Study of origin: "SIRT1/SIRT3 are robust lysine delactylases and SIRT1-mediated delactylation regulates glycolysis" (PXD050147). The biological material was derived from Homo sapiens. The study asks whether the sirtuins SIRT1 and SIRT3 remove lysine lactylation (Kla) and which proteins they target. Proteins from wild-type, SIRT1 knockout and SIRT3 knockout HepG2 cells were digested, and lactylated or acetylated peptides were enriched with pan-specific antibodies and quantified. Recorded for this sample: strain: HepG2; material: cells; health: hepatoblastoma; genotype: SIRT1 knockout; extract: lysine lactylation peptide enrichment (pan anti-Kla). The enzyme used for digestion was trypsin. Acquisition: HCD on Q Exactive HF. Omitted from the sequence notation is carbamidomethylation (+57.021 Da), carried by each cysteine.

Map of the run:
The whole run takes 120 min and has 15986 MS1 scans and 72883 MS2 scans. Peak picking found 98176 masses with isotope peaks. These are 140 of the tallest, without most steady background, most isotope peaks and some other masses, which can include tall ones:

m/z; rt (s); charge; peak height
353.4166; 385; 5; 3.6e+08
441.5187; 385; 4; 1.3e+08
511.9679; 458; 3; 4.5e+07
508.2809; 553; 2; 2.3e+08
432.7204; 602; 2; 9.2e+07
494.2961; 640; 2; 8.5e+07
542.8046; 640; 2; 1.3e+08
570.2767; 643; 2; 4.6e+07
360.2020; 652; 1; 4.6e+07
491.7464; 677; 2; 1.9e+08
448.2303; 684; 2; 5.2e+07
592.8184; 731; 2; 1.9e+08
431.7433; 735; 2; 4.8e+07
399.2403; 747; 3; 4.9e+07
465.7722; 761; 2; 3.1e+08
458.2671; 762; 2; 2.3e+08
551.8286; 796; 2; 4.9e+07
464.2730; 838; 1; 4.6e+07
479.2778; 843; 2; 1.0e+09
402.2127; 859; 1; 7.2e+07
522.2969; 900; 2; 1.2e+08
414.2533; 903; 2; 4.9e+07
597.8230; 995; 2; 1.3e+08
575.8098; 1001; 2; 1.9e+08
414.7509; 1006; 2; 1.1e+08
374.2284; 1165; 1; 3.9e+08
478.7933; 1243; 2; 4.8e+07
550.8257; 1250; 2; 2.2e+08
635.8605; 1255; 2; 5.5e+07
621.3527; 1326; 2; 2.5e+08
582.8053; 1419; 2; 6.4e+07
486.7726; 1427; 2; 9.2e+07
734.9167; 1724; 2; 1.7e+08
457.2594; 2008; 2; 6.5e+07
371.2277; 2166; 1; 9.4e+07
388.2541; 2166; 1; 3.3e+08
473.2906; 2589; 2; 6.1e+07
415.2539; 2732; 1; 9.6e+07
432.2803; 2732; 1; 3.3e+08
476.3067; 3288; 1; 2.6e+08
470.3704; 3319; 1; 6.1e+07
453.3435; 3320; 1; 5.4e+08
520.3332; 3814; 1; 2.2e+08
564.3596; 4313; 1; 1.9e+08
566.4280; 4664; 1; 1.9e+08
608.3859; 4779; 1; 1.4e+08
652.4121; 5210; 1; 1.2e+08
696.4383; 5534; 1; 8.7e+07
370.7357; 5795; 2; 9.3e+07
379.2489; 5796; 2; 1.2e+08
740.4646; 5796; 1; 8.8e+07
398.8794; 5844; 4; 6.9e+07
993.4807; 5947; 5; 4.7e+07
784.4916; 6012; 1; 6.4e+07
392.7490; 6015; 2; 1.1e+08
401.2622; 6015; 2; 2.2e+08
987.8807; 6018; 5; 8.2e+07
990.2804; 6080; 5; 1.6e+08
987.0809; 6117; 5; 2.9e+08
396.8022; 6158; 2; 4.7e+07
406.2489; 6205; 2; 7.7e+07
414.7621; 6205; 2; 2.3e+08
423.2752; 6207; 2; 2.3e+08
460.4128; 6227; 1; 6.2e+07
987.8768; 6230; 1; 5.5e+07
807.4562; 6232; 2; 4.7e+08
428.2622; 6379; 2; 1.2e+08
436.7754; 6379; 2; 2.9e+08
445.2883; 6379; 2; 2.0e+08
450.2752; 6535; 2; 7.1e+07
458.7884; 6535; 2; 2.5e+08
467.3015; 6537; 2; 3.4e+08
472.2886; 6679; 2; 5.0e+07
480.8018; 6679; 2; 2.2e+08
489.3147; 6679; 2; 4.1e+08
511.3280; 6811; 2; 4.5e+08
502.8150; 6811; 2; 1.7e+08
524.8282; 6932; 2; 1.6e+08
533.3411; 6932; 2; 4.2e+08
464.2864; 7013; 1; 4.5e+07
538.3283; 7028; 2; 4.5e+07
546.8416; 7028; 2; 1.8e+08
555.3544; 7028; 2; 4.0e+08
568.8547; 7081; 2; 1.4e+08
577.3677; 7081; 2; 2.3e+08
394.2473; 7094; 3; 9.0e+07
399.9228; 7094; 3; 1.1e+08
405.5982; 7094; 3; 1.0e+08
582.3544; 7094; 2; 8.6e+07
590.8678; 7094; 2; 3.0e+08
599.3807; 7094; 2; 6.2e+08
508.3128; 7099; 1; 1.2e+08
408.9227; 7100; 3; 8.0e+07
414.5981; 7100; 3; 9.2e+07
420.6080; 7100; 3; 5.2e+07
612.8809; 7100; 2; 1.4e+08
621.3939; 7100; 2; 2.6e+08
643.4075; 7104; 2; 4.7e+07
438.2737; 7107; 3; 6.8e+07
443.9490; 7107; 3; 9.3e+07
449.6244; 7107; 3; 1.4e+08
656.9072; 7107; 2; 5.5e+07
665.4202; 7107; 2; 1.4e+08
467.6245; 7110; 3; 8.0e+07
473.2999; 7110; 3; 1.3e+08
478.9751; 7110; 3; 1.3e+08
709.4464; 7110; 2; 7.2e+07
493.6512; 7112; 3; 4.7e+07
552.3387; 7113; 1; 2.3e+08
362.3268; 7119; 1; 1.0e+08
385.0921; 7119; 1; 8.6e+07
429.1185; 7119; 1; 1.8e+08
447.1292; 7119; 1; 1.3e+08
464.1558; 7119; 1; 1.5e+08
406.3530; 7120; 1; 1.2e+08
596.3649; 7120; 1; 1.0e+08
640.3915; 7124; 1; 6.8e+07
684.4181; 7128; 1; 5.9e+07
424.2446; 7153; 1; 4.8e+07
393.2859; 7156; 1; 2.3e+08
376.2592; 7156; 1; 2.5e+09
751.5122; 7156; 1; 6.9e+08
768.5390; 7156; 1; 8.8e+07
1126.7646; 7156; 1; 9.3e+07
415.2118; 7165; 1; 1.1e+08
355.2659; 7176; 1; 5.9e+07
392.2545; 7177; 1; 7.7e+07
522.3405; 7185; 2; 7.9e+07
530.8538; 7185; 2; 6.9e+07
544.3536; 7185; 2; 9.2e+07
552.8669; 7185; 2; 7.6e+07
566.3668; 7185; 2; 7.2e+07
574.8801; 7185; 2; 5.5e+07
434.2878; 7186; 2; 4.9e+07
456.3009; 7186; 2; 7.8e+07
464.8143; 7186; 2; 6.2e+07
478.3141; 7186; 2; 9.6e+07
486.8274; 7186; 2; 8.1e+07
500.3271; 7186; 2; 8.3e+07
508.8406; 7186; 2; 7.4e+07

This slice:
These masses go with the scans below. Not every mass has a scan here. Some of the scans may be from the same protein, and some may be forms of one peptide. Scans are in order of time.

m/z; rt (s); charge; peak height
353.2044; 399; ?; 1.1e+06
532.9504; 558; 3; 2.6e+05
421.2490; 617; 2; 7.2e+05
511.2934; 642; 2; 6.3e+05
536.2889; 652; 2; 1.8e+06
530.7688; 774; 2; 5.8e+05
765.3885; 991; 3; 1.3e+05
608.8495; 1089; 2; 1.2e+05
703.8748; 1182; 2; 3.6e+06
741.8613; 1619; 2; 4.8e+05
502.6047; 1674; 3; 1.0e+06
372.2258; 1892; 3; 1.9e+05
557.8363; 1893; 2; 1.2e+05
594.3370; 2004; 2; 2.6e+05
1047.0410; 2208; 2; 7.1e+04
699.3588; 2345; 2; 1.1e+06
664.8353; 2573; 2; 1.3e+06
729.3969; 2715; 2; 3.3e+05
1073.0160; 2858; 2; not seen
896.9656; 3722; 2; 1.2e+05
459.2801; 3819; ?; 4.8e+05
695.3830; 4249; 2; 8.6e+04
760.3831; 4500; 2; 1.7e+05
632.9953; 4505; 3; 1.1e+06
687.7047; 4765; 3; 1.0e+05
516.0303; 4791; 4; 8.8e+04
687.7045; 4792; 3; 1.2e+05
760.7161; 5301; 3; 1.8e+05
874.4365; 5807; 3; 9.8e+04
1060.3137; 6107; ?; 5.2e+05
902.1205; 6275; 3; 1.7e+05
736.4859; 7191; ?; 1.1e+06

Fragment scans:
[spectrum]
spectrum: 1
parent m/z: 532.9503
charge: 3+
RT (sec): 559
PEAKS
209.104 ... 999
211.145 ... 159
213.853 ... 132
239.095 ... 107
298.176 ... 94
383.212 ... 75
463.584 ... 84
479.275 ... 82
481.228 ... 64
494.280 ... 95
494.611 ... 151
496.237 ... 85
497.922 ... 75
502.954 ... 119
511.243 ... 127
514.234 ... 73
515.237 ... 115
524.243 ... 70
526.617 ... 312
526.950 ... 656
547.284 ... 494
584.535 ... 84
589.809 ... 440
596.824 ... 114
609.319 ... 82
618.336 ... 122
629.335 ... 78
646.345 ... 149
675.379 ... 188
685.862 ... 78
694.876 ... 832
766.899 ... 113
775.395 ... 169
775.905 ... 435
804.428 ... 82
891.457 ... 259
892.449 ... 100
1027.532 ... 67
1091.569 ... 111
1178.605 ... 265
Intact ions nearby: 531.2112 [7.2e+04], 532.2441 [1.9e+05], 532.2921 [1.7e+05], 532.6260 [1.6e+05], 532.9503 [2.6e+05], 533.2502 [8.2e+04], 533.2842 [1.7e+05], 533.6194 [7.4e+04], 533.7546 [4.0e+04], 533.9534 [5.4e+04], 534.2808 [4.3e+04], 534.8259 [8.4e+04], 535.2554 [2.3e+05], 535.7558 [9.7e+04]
Peak assignments:
ion	m/z
y_5	547.284
y_6 +K	675.379
y_7 +E	804.428
y_8 +S	891.457
y_9 +K(lac)	1091.569
y_10 +S	1178.605
y_10++	589.809
y_11++ +I	646.345
y_12++ +P	694.876
y_12+++	463.584
b_2 +AH	209.104
y_12-H2O++	685.862
b_11-NH3++	609.319
precursor-H2O+++	526.950
internal-PI	211.145
internal-PIS	298.176
Peptide call: AHPISK(lac)SEKPSTSR
Confidence: highly likely, 90%
From: Katanin p60 ATPase-containing subunit A-like 1 (KATNAL1, Q9BW62)

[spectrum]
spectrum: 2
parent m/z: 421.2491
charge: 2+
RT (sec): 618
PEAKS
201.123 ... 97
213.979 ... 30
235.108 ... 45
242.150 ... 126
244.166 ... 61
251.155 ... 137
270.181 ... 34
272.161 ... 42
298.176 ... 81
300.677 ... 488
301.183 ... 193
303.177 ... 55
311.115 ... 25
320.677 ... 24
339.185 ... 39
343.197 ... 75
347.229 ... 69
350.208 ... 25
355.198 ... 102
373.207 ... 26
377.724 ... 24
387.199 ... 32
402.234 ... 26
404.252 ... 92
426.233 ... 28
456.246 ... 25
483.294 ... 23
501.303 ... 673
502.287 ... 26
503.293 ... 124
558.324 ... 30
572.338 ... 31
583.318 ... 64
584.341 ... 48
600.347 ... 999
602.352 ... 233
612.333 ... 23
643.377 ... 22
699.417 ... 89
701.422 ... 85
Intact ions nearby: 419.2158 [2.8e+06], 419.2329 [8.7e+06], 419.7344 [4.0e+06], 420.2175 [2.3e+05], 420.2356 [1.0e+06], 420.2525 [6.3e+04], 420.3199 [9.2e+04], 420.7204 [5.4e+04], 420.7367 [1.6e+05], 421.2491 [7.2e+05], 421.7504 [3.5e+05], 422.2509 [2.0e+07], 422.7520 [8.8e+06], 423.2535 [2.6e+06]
Peak assignments:
ion	m/z
y_2 +QR	303.177
y_3 +K(lac)	503.293
y_4 +P	600.347
y_4++	300.677
y_5 +V	699.417
y_5++	350.208
b_3 +AAV	242.150
y_4-NH3	583.318
internal-PK(lac)-CO	270.181
internal-PK(lac)	298.176
internal-PK(lac)Q	426.233
Peptide call: AAVPK(lac)QR
Confidence: highly likely, 90%
From: La-related protein 1 (LARP1, Q6PKG0)

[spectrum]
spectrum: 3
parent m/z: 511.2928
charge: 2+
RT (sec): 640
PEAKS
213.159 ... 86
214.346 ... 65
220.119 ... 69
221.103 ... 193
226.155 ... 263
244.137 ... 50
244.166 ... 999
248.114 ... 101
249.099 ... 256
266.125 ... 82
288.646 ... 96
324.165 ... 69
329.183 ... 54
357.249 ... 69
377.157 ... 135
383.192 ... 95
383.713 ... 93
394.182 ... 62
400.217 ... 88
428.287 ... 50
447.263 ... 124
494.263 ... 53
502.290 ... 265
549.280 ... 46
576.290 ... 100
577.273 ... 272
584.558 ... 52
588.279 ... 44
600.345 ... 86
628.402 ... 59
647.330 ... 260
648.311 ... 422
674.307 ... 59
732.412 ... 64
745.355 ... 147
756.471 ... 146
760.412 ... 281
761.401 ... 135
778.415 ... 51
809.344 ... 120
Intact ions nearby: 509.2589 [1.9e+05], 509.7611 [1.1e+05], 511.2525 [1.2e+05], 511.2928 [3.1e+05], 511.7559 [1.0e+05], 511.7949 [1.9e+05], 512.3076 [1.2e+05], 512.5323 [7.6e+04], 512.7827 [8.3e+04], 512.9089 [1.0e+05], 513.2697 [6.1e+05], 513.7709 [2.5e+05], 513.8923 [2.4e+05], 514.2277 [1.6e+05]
Peak assignments:
ion	m/z
y_2 +PK	244.166
y_3 +L	357.249
y_4 +A	428.287
y_5 +K(lac)	628.402
y_6 +Q	756.471
y_7++ +H	447.263
b_2 +QH	266.125
b_3 +Q	394.182
b_6 +K(lac)AL	778.415
y_2-H2O	226.155
b_2-H2O	248.114
b_2-NH3	249.099
b_3-NH3	377.157
b_4-H2O	576.290
b_4-NH3	577.273
b_4-H2O++	288.646
b_5-H2O	647.330
b_5-NH3	648.311
b_5-H2O++	324.165
b_6-H2O	760.412
b_6-NH3	761.401
precursor-H2O++	502.290
internal-QK(lac)	329.183
internal-QK(lac)A	400.217
Peptide call: QHQK(lac)ALPK
Confidence: more likely than not, 75%
From: Myb-binding protein 1A (MYBBP1A, Q9BQG0), if the peptide is right

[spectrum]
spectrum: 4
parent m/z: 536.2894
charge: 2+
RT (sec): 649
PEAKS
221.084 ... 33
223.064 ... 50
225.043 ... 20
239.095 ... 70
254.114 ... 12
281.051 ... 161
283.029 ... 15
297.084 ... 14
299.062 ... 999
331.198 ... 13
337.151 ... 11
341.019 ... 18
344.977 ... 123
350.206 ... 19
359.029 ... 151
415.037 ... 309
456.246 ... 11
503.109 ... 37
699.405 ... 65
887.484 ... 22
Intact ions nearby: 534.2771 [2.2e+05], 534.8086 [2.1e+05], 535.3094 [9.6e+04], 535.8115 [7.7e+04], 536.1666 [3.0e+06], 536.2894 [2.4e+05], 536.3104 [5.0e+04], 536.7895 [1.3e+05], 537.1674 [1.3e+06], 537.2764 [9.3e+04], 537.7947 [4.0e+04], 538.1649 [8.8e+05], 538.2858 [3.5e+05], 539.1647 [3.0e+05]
Peak assignments:
ion	m/z
y_3 +SPK	331.198
y_6 +PAK(lac)	699.405
y_6++	350.206
y_8 +ST	887.484
b_3-H2O	254.114
Peptide call: SPSTPAK(lac)SPK
Confidence: less likely, 35%
From: Myb-binding protein 1A (MYBBP1A, Q9BQG0), if the peptide is right

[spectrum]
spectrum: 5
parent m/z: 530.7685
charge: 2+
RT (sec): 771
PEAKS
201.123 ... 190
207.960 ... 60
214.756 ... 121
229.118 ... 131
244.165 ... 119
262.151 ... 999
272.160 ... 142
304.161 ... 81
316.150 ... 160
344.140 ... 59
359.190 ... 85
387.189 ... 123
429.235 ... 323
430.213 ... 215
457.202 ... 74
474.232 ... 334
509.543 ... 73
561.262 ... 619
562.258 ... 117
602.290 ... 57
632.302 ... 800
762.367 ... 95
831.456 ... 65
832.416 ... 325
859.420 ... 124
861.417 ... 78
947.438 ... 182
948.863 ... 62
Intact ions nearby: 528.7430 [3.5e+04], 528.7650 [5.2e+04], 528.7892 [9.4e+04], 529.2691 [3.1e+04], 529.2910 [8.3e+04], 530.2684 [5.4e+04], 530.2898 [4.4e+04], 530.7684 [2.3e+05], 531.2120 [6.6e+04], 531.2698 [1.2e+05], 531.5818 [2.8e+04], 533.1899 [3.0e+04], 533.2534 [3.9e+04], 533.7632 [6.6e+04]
Peak assignments:
ion	m/z
y_2 +SR	262.151
y_4 +PD	474.232
y_5 +S	561.262
y_6 +A	632.302
y_7 +K(lac)	832.416
y_8 +D	947.438
b_2 +LD	229.118
b_3 +K(lac)	429.235
y_4-NH3	457.202
a_2	201.123
internal-K(lac)A-CO	244.165
internal-K(lac)A	272.160
internal-DK(lac)	316.150
internal-K(lac)AS	359.190
internal-DK(lac)A	387.189
Peptide call: LDK(lac)ASPDSR
Confidence: highly likely, 90%
From: T-box transcription factor TBX3 (TBX3, O15119)

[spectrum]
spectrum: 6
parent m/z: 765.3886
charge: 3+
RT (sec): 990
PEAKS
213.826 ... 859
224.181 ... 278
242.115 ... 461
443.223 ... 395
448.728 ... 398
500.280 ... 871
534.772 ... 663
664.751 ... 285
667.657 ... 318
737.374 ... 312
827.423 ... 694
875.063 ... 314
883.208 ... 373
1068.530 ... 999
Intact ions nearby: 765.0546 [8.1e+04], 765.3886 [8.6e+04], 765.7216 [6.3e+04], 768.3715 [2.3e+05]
Peak assignments:
ion	m/z
y_5	500.280
y_8 +PTE	827.423
y_11 +PGS	1068.530
y_11++	534.772
b_3 +K(lac)NQ	443.223
y_9-H2O++	448.728
internal-PGS	242.115
Peptide call: K(lac)NQKPSQVN(deam)GAPGSPTEPAGQK with an M+1 precursor
Confidence: less likely, 35%
From: Myb-binding protein 1A (MYBBP1A, Q9BQG0), if the peptide is right

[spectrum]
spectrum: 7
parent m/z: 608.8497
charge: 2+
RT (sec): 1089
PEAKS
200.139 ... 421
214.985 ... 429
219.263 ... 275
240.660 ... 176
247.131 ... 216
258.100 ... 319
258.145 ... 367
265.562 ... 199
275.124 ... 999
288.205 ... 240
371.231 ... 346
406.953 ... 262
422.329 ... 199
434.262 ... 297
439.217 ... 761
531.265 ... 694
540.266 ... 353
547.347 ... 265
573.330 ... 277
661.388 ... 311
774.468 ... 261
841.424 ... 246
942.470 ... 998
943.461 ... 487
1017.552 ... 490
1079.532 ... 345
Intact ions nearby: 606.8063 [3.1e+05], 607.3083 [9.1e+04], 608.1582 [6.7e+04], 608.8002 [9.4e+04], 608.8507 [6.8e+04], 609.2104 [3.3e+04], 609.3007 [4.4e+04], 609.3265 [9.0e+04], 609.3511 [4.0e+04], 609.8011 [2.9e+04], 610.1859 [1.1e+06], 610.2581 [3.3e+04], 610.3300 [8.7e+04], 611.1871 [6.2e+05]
Peak assignments:
ion	m/z
y_3 +SK(lac)K	434.262
y_4 +L	547.347
y_5 +N	661.388
y_6 +L	774.468
y_8 +EN	1017.552
y_9++ +K	573.330
b_2 +AK	200.139
Peptide call: AKENLNLSK(lac)K
Confidence: more likely than not, 80%
Runners-up: AKENLNLSKK(lac) (less likely, 5%)
From: WD repeat and HMG-box DNA-binding protein 1 (WDHD1, O75717)

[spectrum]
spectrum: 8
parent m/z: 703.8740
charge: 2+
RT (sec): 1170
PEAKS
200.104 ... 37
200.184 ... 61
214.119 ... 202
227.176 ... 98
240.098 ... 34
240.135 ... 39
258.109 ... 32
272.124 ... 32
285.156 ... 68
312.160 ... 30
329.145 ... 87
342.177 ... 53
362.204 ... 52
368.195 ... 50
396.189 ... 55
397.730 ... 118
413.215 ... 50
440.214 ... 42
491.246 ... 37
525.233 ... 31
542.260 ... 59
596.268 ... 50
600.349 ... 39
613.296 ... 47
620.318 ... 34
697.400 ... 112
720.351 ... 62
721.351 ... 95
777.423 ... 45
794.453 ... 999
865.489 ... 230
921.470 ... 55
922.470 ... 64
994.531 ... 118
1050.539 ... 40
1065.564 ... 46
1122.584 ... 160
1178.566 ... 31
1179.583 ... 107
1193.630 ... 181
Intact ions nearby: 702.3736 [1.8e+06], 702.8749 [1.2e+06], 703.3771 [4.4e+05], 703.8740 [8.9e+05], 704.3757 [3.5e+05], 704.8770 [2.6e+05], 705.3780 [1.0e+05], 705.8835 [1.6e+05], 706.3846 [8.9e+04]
Peak assignments:
ion	m/z
y_4	600.349
y_5 +P	697.400
y_6 +P	794.453
y_6++	397.730
y_7 +A	865.489
y_8 +E	994.531
y_9 +A	1065.564
y_10 +G	1122.584
y_11 +A	1193.630
b_2 +NV	214.119
b_3 +A	285.156
b_4 +G	342.177
b_5 +A	413.215
b_6 +E	542.260
b_7 +A	613.296
y_6-NH3	777.423
b_5-NH3	396.189
b_6-NH3	525.233
b_7-NH3	596.268
internal-AGA	200.104
internal-GAE-H2O	240.098
internal-GAE	258.109
internal-AEA	272.124
internal-AGAE	329.145
Peptide call: NVAGAEAPPPQK(lac)R
Confidence: highly likely, 90%
From: tRNA (guanine-N(7)-)-methyltransferase (METTL1, Q9UBP6)

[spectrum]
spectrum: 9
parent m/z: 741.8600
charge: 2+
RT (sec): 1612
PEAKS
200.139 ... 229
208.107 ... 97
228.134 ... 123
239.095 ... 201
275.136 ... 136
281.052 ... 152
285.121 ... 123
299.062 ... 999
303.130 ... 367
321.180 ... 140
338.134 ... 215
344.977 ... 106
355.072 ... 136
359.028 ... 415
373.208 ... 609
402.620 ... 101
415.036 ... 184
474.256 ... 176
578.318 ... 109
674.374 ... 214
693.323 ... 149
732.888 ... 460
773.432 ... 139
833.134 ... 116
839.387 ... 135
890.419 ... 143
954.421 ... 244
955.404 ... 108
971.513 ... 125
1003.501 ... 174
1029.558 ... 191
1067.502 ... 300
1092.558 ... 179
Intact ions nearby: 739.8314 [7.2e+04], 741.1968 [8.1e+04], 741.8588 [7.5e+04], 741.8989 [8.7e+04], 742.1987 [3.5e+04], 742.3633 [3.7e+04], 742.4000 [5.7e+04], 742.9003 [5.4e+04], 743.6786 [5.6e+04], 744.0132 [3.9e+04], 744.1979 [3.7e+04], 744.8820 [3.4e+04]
Peak assignments:
ion	m/z
y_3 +SSK	321.180
y_5 +GK(lac)	578.318
y_7 +NM(ox)	839.387
y_8 +D	954.421
y_9 +L	1067.502
b_3 +STN	303.130
y_8-CH4SO	890.419
y_9-CH4SO	1003.501
b_3-H2O	285.121
a_3	275.136
Peptide call: STNILDNM(ox)GK(lac)SSK
Confidence: highly likely, 85%
From: WD repeat and HMG-box DNA-binding protein 1 (WDHD1, O75717)

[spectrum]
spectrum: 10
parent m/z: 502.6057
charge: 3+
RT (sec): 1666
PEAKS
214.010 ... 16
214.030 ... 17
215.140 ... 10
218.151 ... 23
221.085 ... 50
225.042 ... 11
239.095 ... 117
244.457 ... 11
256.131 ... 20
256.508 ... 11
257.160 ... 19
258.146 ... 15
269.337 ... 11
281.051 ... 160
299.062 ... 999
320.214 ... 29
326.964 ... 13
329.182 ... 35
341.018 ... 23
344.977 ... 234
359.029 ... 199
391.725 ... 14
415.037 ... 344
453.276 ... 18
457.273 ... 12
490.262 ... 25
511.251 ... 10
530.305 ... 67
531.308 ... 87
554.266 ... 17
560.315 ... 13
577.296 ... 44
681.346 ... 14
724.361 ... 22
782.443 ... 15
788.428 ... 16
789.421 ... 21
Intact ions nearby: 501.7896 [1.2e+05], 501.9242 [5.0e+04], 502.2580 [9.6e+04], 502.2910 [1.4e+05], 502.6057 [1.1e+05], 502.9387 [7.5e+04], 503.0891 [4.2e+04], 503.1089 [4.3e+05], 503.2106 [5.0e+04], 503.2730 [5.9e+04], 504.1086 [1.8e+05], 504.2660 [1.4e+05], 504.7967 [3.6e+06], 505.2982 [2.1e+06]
Peak assignments:
ion	m/z
y_4	490.262
y_5 +S	577.296
y_6 +F	724.361
b_2 +K(lac)Q	329.182
b_3 +K	457.273
b_6 +PLD	782.443
b_6++	391.725
y_2-H2O	257.160
y_2-NH3	258.146
Peptide call: K(lac)QKPLDFSTNQK
Confidence: less likely, 35%
From: WD repeat and HMG-box DNA-binding protein 1 (WDHD1, O75717), if the peptide is right

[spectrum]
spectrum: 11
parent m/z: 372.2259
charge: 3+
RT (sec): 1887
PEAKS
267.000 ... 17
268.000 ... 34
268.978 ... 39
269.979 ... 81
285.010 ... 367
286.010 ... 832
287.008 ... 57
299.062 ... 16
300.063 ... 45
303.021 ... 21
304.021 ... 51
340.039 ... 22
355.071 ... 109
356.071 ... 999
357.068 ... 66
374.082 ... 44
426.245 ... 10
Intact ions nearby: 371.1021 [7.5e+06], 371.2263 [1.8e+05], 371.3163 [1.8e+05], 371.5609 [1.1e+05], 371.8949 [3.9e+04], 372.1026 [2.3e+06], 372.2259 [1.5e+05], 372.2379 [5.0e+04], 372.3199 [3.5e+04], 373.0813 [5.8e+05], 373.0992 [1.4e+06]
Peak assignments: none
Peptide call: no peptide assigned

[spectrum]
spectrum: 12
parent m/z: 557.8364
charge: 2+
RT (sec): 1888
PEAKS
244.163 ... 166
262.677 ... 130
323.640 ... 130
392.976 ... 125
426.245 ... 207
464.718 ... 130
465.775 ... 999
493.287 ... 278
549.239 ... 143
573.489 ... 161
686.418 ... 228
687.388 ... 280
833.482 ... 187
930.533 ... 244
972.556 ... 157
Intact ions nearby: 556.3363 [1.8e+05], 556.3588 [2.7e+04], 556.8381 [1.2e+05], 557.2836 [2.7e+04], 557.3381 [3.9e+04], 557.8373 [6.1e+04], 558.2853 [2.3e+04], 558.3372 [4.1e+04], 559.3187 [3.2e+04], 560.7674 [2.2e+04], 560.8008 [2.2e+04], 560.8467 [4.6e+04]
Peak assignments:
ion	m/z
y_2 +PK	244.163
y_5 +K(lac)NK	686.418
y_6 +F	833.482
y_7 +P	930.533
y_7++	465.775
Peptide call: ALPFK(lac)NKPK
Confidence: about even, 60%
Runners-up: ALPFKNK(lac)PK (less likely, 30%)
From: Ribosome biogenesis protein BMS1 homolog (BMS1, Q14692)

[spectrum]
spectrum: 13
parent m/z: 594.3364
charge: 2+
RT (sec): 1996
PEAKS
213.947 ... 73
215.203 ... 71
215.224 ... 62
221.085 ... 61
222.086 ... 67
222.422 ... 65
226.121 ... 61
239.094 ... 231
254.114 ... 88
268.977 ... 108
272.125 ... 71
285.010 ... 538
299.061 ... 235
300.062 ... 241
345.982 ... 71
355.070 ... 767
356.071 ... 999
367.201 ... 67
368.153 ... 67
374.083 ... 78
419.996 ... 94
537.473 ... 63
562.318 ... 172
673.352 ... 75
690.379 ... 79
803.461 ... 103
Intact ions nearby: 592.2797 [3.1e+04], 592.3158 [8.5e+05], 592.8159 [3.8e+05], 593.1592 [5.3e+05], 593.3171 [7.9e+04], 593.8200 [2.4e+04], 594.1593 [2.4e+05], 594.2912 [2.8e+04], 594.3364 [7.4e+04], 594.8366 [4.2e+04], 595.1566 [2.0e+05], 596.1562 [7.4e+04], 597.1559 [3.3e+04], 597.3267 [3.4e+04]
Peak assignments:
ion	m/z
y_5	562.318
y_6 +Q	690.379
y_7 +L	803.461
b_3 +SPS	272.125
y_6-NH3	673.352
b_3-H2O	254.114
b_4-H2O	367.201
Peptide call: SPSLLQSGAK(lac)K
Confidence: less likely, 35%
From: Myb-binding protein 1A (MYBBP1A, Q9BQG0), if the peptide is right

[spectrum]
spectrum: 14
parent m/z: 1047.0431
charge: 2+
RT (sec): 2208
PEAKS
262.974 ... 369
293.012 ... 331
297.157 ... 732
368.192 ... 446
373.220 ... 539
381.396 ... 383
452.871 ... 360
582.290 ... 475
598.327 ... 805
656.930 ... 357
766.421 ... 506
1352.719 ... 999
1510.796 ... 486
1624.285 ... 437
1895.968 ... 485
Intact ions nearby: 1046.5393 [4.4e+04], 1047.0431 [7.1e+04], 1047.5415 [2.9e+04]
Peak assignments:
ion	m/z
y_3 +PTR	373.220
y_6 +PGA	598.327
y_8 +PA	766.421
y_13	1352.719
y_15 +GT	1510.796
y_19	1895.968
b_6	582.290
internal-PAQ	297.157
internal-PAQA	368.192
Peptide call: VPAQAN(deam)GTPTTK(lac)SPAPGAPTR with an M+1 precursor
Confidence: less likely, 35%
From: Myb-binding protein 1A (MYBBP1A, Q9BQG0), if the peptide is right

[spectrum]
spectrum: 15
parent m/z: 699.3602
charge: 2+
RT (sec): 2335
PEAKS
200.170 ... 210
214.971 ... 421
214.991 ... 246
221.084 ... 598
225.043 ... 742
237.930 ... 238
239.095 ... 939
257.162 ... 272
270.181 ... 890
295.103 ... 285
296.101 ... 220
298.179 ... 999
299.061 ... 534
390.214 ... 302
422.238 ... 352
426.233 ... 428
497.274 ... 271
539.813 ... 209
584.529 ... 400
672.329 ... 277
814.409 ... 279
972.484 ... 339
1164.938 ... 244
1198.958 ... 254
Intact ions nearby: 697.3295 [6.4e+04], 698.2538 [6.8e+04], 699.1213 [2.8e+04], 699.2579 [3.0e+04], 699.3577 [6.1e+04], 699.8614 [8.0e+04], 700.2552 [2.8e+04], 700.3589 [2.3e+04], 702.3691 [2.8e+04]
Peak assignments:
ion	m/z
y_3 +FQK	422.238
y_5 +SY	672.329
y_7 +AA	814.409
y_9 +AS	972.484
b_2 +PK(lac)	298.179
b_3 +Q	426.233
b_4 +A	497.274
y_2-H2O	257.162
a_2	270.181
Peptide call: PK(lac)QASAASYFQK
Confidence: highly likely, 90%
From: WD repeat and HMG-box DNA-binding protein 1 (WDHD1, O75717)

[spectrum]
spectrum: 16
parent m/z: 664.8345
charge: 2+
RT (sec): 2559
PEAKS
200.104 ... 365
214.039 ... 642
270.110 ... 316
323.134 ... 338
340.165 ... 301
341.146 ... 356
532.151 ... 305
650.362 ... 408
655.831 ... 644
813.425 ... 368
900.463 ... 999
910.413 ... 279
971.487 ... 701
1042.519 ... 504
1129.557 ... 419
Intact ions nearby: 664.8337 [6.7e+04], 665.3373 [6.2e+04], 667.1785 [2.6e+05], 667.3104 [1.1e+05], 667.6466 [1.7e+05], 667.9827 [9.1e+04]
Peak assignments:
ion	m/z
y_4	650.362
y_5 +Y	813.425
y_6 +S	900.463
y_7 +A	971.487
y_8 +A	1042.519
y_9 +S	1129.557
b_2 +QA	200.104
b_3-NH3	270.110
b_4-H2O	340.165
b_4-NH3	341.146
precursor-H2O++	655.831
Peptide call: QASAASYFQK(lac)R
Confidence: more likely than not, 75%
From: WD repeat and HMG-box DNA-binding protein 1 (WDHD1, O75717), if the peptide is right

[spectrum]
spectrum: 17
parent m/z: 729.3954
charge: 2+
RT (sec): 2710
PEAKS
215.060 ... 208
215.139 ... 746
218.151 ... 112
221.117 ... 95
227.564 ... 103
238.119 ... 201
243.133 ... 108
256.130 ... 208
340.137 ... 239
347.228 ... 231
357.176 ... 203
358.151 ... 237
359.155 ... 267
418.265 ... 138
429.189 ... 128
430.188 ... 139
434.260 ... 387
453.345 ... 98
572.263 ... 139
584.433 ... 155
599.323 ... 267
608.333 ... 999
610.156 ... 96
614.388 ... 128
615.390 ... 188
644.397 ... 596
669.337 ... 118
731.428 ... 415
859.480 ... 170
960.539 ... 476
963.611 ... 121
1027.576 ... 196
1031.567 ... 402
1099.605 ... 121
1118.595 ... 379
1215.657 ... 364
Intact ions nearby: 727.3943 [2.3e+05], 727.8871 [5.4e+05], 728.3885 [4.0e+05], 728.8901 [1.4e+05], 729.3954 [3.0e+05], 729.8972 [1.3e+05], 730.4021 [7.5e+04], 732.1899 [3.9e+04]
Peak assignments:
ion	m/z
y_2 +K(lac)K	347.228
y_3 +S	434.260
y_5 +PI	644.397
y_6 +S	731.428
y_7 +Q	859.480
y_8 +T	960.539
y_9 +A	1031.567
y_10 +S	1118.595
y_11 +P	1215.657
y_11++	608.333
b_2 +EI	243.133
y_11-H2O++	599.323
a_2	215.139
internal-PSA-H2O	238.119
internal-PSA	256.130
internal-PSAT	357.176
internal-PSATQS	572.263
Peptide call: EIPSATQSPISK(lac)K
Confidence: more likely than not, 70%
From: Myb-binding protein 1A (MYBBP1A, Q9BQG0), if the peptide is right

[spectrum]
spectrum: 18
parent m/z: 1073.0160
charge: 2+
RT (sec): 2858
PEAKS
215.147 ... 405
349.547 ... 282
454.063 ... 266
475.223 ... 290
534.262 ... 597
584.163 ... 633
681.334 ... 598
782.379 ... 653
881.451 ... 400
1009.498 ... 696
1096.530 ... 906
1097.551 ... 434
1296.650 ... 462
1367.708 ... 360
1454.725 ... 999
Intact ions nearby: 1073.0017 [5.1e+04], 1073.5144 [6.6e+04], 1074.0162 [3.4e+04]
Peak assignments:
ion	m/z
y_5	534.262
y_6 +F	681.334
y_7 +T	782.379
y_8 +V	881.451
y_10 +GA	1009.498
y_11 +S	1096.530
y_12 +K(lac)	1296.650
y_13 +A	1367.708
y_14 +S	1454.725
Peptide call: STNSSDVSAK(lac)SGAVTFSSQGR
Confidence: about even, 40%
From: WD repeat and HMG-box DNA-binding protein 1 (WDHD1, O75717), if the peptide is right

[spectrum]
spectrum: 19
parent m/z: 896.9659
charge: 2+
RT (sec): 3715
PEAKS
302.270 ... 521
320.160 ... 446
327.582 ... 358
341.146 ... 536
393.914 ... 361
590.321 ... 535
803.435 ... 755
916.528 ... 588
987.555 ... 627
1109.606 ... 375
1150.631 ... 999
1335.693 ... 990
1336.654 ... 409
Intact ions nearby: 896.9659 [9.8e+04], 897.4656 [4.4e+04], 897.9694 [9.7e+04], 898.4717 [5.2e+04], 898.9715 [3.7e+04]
Peak assignments:
ion	m/z
y_4	590.321
y_6 +NV	803.435
y_7 +I	916.528
y_8 +A	987.555
y_9 +Y	1150.631
y_11 +NA	1335.693
b_4-H2O	341.146
Peptide call: VDGSVNAYAINVSQK(lac)R
Confidence: about even, 40%
From: U4/U6.U5 small nuclear ribonucleoprotein 27 kDa protein (SNRNP27, Q8WVK2), if the peptide is right

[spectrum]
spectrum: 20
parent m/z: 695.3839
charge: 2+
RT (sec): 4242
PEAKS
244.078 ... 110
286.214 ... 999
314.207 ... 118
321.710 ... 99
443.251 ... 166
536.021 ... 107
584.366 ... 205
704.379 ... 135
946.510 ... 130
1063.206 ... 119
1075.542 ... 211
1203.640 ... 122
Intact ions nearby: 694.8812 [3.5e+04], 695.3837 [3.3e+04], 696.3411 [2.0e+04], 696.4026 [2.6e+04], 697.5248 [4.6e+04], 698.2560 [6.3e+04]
Peak assignments:
ion	m/z
y_6	704.379
y_8 +LE	946.510
y_9 +E	1075.542
b_2 +K(lac)L	314.207
b_3 +E	443.251
a_2	286.214
Peptide call: K(lac)LELEVETVEK with an M+1 precursor
Confidence: about even, 40%
From: Protein HIRA (HIRA, P54198), if the peptide is right

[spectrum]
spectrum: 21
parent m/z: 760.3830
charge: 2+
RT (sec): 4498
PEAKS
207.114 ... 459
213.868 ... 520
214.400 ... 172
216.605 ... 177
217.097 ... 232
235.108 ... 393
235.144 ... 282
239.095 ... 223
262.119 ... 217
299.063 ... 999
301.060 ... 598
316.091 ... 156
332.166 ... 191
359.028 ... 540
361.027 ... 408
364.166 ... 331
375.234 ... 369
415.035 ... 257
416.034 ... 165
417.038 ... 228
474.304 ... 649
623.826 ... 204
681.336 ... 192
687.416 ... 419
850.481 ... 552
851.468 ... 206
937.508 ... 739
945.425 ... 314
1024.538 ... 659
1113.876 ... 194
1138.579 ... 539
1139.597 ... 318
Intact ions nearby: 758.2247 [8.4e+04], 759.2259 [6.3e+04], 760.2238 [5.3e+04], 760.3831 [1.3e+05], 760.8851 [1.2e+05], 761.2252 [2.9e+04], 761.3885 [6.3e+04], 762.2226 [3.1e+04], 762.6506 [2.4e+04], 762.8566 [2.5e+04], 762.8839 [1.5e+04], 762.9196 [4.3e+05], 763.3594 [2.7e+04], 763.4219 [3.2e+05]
Peak assignments:
ion	m/z
y_2 +K(lac)R	375.234
y_3 +V	474.304
y_5 +NV	687.416
y_6 +Y	850.481
y_7 +S	937.508
y_8 +S	1024.538
y_9 +N	1138.579
b_2 +FS	235.108
b_2-H2O	217.097
b_3-H2O	364.166
a_2	207.114
internal-FN	262.119
Peptide call: FSFNSSYNVVK(lac)R
Confidence: highly likely, 90%
From: Swi5-dependent recombination DNA repair protein 1 homolog (SFR1, Q86XK3)

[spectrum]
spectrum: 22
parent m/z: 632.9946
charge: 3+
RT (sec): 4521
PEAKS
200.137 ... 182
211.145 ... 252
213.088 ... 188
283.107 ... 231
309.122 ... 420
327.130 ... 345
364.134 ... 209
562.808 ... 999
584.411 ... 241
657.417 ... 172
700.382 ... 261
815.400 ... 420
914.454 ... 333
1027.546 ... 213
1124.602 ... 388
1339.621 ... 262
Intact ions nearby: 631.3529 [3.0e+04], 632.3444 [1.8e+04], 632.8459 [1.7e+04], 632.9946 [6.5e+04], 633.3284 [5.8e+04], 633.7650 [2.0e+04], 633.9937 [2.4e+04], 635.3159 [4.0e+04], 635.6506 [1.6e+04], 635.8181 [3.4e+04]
Peak assignments:
ion	m/z
y_5	700.382
y_6 +D	815.400
y_7 +V	914.454
y_8 +L	1027.546
y_9 +P	1124.602
y_9++	562.808
b_2-H2O	213.088
b_3-H2O	327.130
internal-LP	211.145
Peptide call: ETNLDSLPLVDTHSK(lac)R
Confidence: about even, 40%
From: Vimentin (VIM, P08670), if the peptide is right

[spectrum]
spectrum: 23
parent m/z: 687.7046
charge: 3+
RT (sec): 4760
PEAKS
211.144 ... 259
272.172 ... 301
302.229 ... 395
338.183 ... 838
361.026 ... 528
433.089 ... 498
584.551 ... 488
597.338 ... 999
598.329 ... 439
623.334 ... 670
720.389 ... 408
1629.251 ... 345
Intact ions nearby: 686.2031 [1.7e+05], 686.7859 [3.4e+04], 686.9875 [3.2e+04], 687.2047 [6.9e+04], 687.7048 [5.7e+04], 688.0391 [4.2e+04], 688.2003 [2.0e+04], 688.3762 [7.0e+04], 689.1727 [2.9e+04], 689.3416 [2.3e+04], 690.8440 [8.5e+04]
Peak assignments:
ion	m/z
y_2 +PR	272.172
y_5 +PEV	597.338
b_2 +HK(lac)	338.183
b_4 +WV	623.334
b_5 +P	720.389
internal-PL	211.144
Peptide call: HK(lac)WVPLQIDM(ox)KPEVPR
Confidence: about even, 40%
From: La-related protein 1 (LARP1, Q6PKG0), if the peptide is right

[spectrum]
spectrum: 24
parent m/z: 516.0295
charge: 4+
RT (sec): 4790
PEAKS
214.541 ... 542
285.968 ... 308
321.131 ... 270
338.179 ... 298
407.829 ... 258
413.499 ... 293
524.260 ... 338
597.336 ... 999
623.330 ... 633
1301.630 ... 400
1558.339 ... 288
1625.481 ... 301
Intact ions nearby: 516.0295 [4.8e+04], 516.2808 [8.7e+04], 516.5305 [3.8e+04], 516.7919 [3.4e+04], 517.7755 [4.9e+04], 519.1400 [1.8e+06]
Peak assignments:
ion	m/z
y_5	597.336
b_2 +HK(lac)	338.179
b_3 +W	524.260
b_4 +V	623.330
Peptide call: HK(lac)WVPLQIDM(ox)KPEVPR
Confidence: about even, 40%
From: La-related protein 1 (LARP1, Q6PKG0), if the peptide is right

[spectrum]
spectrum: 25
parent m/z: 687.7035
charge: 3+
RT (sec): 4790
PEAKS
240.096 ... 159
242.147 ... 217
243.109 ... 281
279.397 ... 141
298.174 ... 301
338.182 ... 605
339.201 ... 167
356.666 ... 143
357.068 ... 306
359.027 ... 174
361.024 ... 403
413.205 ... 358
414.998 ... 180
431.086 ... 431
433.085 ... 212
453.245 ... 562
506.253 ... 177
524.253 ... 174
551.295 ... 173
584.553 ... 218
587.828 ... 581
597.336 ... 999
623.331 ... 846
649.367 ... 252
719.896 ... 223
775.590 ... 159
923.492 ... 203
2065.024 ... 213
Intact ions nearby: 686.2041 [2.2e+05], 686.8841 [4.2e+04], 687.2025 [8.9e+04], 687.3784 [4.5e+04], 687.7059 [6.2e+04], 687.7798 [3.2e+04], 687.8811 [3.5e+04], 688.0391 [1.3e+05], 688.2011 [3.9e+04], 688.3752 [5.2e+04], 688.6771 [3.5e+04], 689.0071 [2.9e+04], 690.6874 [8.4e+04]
Peak assignments:
ion	m/z
y_5	597.336
y_12++	719.896
b_2 +HK(lac)	338.182
b_4 +WV	623.331
y_8-CH4SO	923.492
b_3-H2O	506.253
internal-PLQ	339.201
Peptide call: HK(lac)WVPLQIDM(ox)KPEVPR
Confidence: about even, 40%
From: La-related protein 1 (LARP1, Q6PKG0), if the peptide is right

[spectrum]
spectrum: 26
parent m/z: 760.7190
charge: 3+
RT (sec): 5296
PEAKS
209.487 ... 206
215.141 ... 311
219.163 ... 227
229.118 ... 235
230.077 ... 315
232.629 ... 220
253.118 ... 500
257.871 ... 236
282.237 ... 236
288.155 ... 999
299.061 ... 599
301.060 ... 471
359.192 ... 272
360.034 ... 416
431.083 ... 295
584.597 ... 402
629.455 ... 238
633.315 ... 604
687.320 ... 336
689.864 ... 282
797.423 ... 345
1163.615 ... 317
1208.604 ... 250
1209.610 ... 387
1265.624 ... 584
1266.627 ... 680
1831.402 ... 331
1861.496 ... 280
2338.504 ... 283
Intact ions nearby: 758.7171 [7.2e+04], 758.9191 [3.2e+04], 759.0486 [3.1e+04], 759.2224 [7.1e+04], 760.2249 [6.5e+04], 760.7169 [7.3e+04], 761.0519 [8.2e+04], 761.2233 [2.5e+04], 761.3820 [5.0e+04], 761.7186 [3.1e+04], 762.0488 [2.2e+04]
Peak assignments:
ion	m/z
y_10	1208.604
y_11 +G	1265.624
y_11++	633.315
y_12++ +L	689.864
b_2 +SK(lac)	288.155
b_3 +A	359.192
y_11 iso1	1266.627
Peptide call: SK(lac)ADNVGSALGPDWHEGLNLK
Confidence: about even, 40%
From: Pyridine nucleotide-disulfide oxidoreductase domain-containing protein 1 (PYROXD1, Q8WU10), if the peptide is right

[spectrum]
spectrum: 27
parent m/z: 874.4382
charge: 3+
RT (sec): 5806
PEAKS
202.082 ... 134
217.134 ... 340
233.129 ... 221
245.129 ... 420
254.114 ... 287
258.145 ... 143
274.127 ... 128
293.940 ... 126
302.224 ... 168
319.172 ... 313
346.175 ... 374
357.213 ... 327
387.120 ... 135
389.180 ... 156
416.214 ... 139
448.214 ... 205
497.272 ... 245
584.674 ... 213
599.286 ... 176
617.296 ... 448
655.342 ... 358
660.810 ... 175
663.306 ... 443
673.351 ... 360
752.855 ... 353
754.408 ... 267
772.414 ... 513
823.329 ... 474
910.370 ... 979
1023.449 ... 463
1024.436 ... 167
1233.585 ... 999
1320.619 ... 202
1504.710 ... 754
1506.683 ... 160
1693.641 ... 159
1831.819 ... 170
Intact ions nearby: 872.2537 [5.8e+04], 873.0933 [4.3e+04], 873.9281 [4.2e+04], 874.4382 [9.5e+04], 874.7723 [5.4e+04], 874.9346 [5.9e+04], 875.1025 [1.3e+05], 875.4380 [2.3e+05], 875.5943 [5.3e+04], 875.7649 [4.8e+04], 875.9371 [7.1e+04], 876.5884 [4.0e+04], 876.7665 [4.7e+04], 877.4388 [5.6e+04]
Peak assignments:
ion	m/z
y_3 +GSR	319.172
y_4 +E	448.214
y_6 +SQ	663.306
y_7 +C	823.329
y_8 +S	910.370
y_9 +L	1023.449
y_11 +PL	1233.585
y_11++	617.296
y_12 +S	1320.619
y_12++	660.810
y_14 +PS	1504.710
y_14++	752.855
b_2 +K(lac)G	258.145
b_3 +V	357.213
b_7	673.351
b_8 +V	772.414
b_5-H2O	497.272
b_7-H2O	655.342
b_8-H2O	754.408
internal-PF-CO	217.134
internal-PF	245.129
internal-PFT	346.175
Peptide call: K(lac)GVSASAVPFTPSSPLLSCSQEGSR
Confidence: highly likely, 90%
From: ARF GTPase-activating protein GIT1 (GIT1, Q9Y2X7)

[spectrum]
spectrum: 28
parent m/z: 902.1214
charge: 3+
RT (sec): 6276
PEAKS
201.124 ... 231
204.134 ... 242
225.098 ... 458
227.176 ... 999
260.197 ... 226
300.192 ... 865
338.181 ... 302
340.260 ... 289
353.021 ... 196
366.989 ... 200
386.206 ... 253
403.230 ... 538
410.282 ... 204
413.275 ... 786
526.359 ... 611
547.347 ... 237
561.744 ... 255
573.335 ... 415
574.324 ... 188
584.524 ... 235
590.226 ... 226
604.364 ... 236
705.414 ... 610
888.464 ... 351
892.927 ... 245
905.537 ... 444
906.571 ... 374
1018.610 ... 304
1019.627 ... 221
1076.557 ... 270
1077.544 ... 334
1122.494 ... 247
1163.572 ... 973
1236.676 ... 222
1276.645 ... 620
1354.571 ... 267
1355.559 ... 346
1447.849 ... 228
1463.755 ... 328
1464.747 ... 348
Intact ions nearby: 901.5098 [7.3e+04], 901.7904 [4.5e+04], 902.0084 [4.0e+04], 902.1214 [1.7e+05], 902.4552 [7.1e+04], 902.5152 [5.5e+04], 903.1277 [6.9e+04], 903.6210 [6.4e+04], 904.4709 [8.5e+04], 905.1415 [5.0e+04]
Peak assignments:
ion	m/z
y_2 +LK	260.197
y_5 +SSL	547.347
y_6 +G	604.364
y_7 +T	705.414
y_8 +K(lac)	905.537
y_9 +L	1018.610
y_11 +SM	1236.676
b_2 +SH	225.098
b_3 +I	338.181
b_12	1354.571
b_10-H2O++	561.744
Peptide call: SHILEDDENSVDISMLK(lac)TGSSLLK with an M+1 precursor
Confidence: about even, 40%
From: WD repeat and HMG-box DNA-binding protein 1 (WDHD1, O75717), if the peptide is right

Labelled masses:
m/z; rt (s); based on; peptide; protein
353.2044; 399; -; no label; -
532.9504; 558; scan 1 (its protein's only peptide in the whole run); AHPISK(lac)SEKPSTSR; KATNAL1 (rests on one peptide)
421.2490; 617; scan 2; AAVPK(lac)QR; LARP1
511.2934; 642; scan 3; QHQK(lac)ALPK (uncertain); MYBBP1A, if the peptide is right
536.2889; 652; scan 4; SPSTPAK(lac)SPK (only a guess); MYBBP1A, if the peptide is right
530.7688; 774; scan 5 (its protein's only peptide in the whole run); LDK(lac)ASPDSR; TBX3 (rests on one peptide)
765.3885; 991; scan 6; K(lac)NQKPSQVN(deam)GAPGSPTEPAGQK with an M+1 precursor (only a guess); MYBBP1A, if the peptide is right
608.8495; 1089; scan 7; AKENLNLSK(lac)K (site uncertain); WDHD1
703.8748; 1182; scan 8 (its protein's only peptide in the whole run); NVAGAEAPPPQK(lac)R; METTL1 (rests on one peptide)
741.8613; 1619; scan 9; STNILDNM(ox)GK(lac)SSK; WDHD1
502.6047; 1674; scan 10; K(lac)QKPLDFSTNQK (only a guess); WDHD1, if the peptide is right
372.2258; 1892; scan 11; no label; -
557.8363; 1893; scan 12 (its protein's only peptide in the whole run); ALPFK(lac)NKPK (site uncertain); BMS1 (rests on one peptide)
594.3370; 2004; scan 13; SPSLLQSGAK(lac)K (only a guess); MYBBP1A, if the peptide is right
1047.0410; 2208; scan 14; VPAQAN(deam)GTPTTK(lac)SPAPGAPTR with an M+1 precursor (only a guess); MYBBP1A, if the peptide is right
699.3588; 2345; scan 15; PK(lac)QASAASYFQK; WDHD1
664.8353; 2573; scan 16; QASAASYFQK(lac)R (uncertain); WDHD1, if the peptide is right
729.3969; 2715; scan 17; EIPSATQSPISK(lac)K (uncertain); MYBBP1A, if the peptide is right
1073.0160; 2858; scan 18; STNSSDVSAK(lac)SGAVTFSSQGR (only a guess); WDHD1, if the peptide is right
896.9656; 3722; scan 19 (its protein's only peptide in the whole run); VDGSVNAYAINVSQK(lac)R (only a guess); SNRNP27, if the peptide is right (rests on one peptide)
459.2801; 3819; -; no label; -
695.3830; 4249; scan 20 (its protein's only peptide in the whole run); K(lac)LELEVETVEK with an M+1 precursor (only a guess); HIRA, if the peptide is right (rests on one peptide)
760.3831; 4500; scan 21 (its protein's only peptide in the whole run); FSFNSSYNVVK(lac)R; SFR1 (rests on one peptide)
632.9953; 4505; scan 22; ETNLDSLPLVDTHSK(lac)R (only a guess); VIM, if the peptide is right
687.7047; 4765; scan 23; HK(lac)WVPLQIDM(ox)KPEVPR (only a guess); LARP1, if the peptide is right
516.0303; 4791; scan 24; HK(lac)WVPLQIDM(ox)KPEVPR (only a guess); LARP1, if the peptide is right
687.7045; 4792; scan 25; HK(lac)WVPLQIDM(ox)KPEVPR (only a guess); LARP1, if the peptide is right
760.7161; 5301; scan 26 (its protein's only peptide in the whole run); SK(lac)ADNVGSALGPDWHEGLNLK (only a guess); PYROXD1, if the peptide is right (rests on one peptide)
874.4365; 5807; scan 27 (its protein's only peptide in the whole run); K(lac)GVSASAVPFTPSSPLLSCSQEGSR; GIT1 (rests on one peptide)
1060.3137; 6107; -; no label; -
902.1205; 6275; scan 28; SHILEDDENSVDISMLK(lac)TGSSLLK with an M+1 precursor (only a guess); WDHD1, if the peptide is right
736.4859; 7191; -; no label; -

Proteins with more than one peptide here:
- Scans 7, 9 and 15: 3 peptides of WD repeat and HMG-box DNA-binding protein 1 (WDHD1, O75717). These scans cover residues 932-944, 970-981 and 1100-1109 of its 1129 residues. Scans 10, 16, 18 and 28 may belong here too.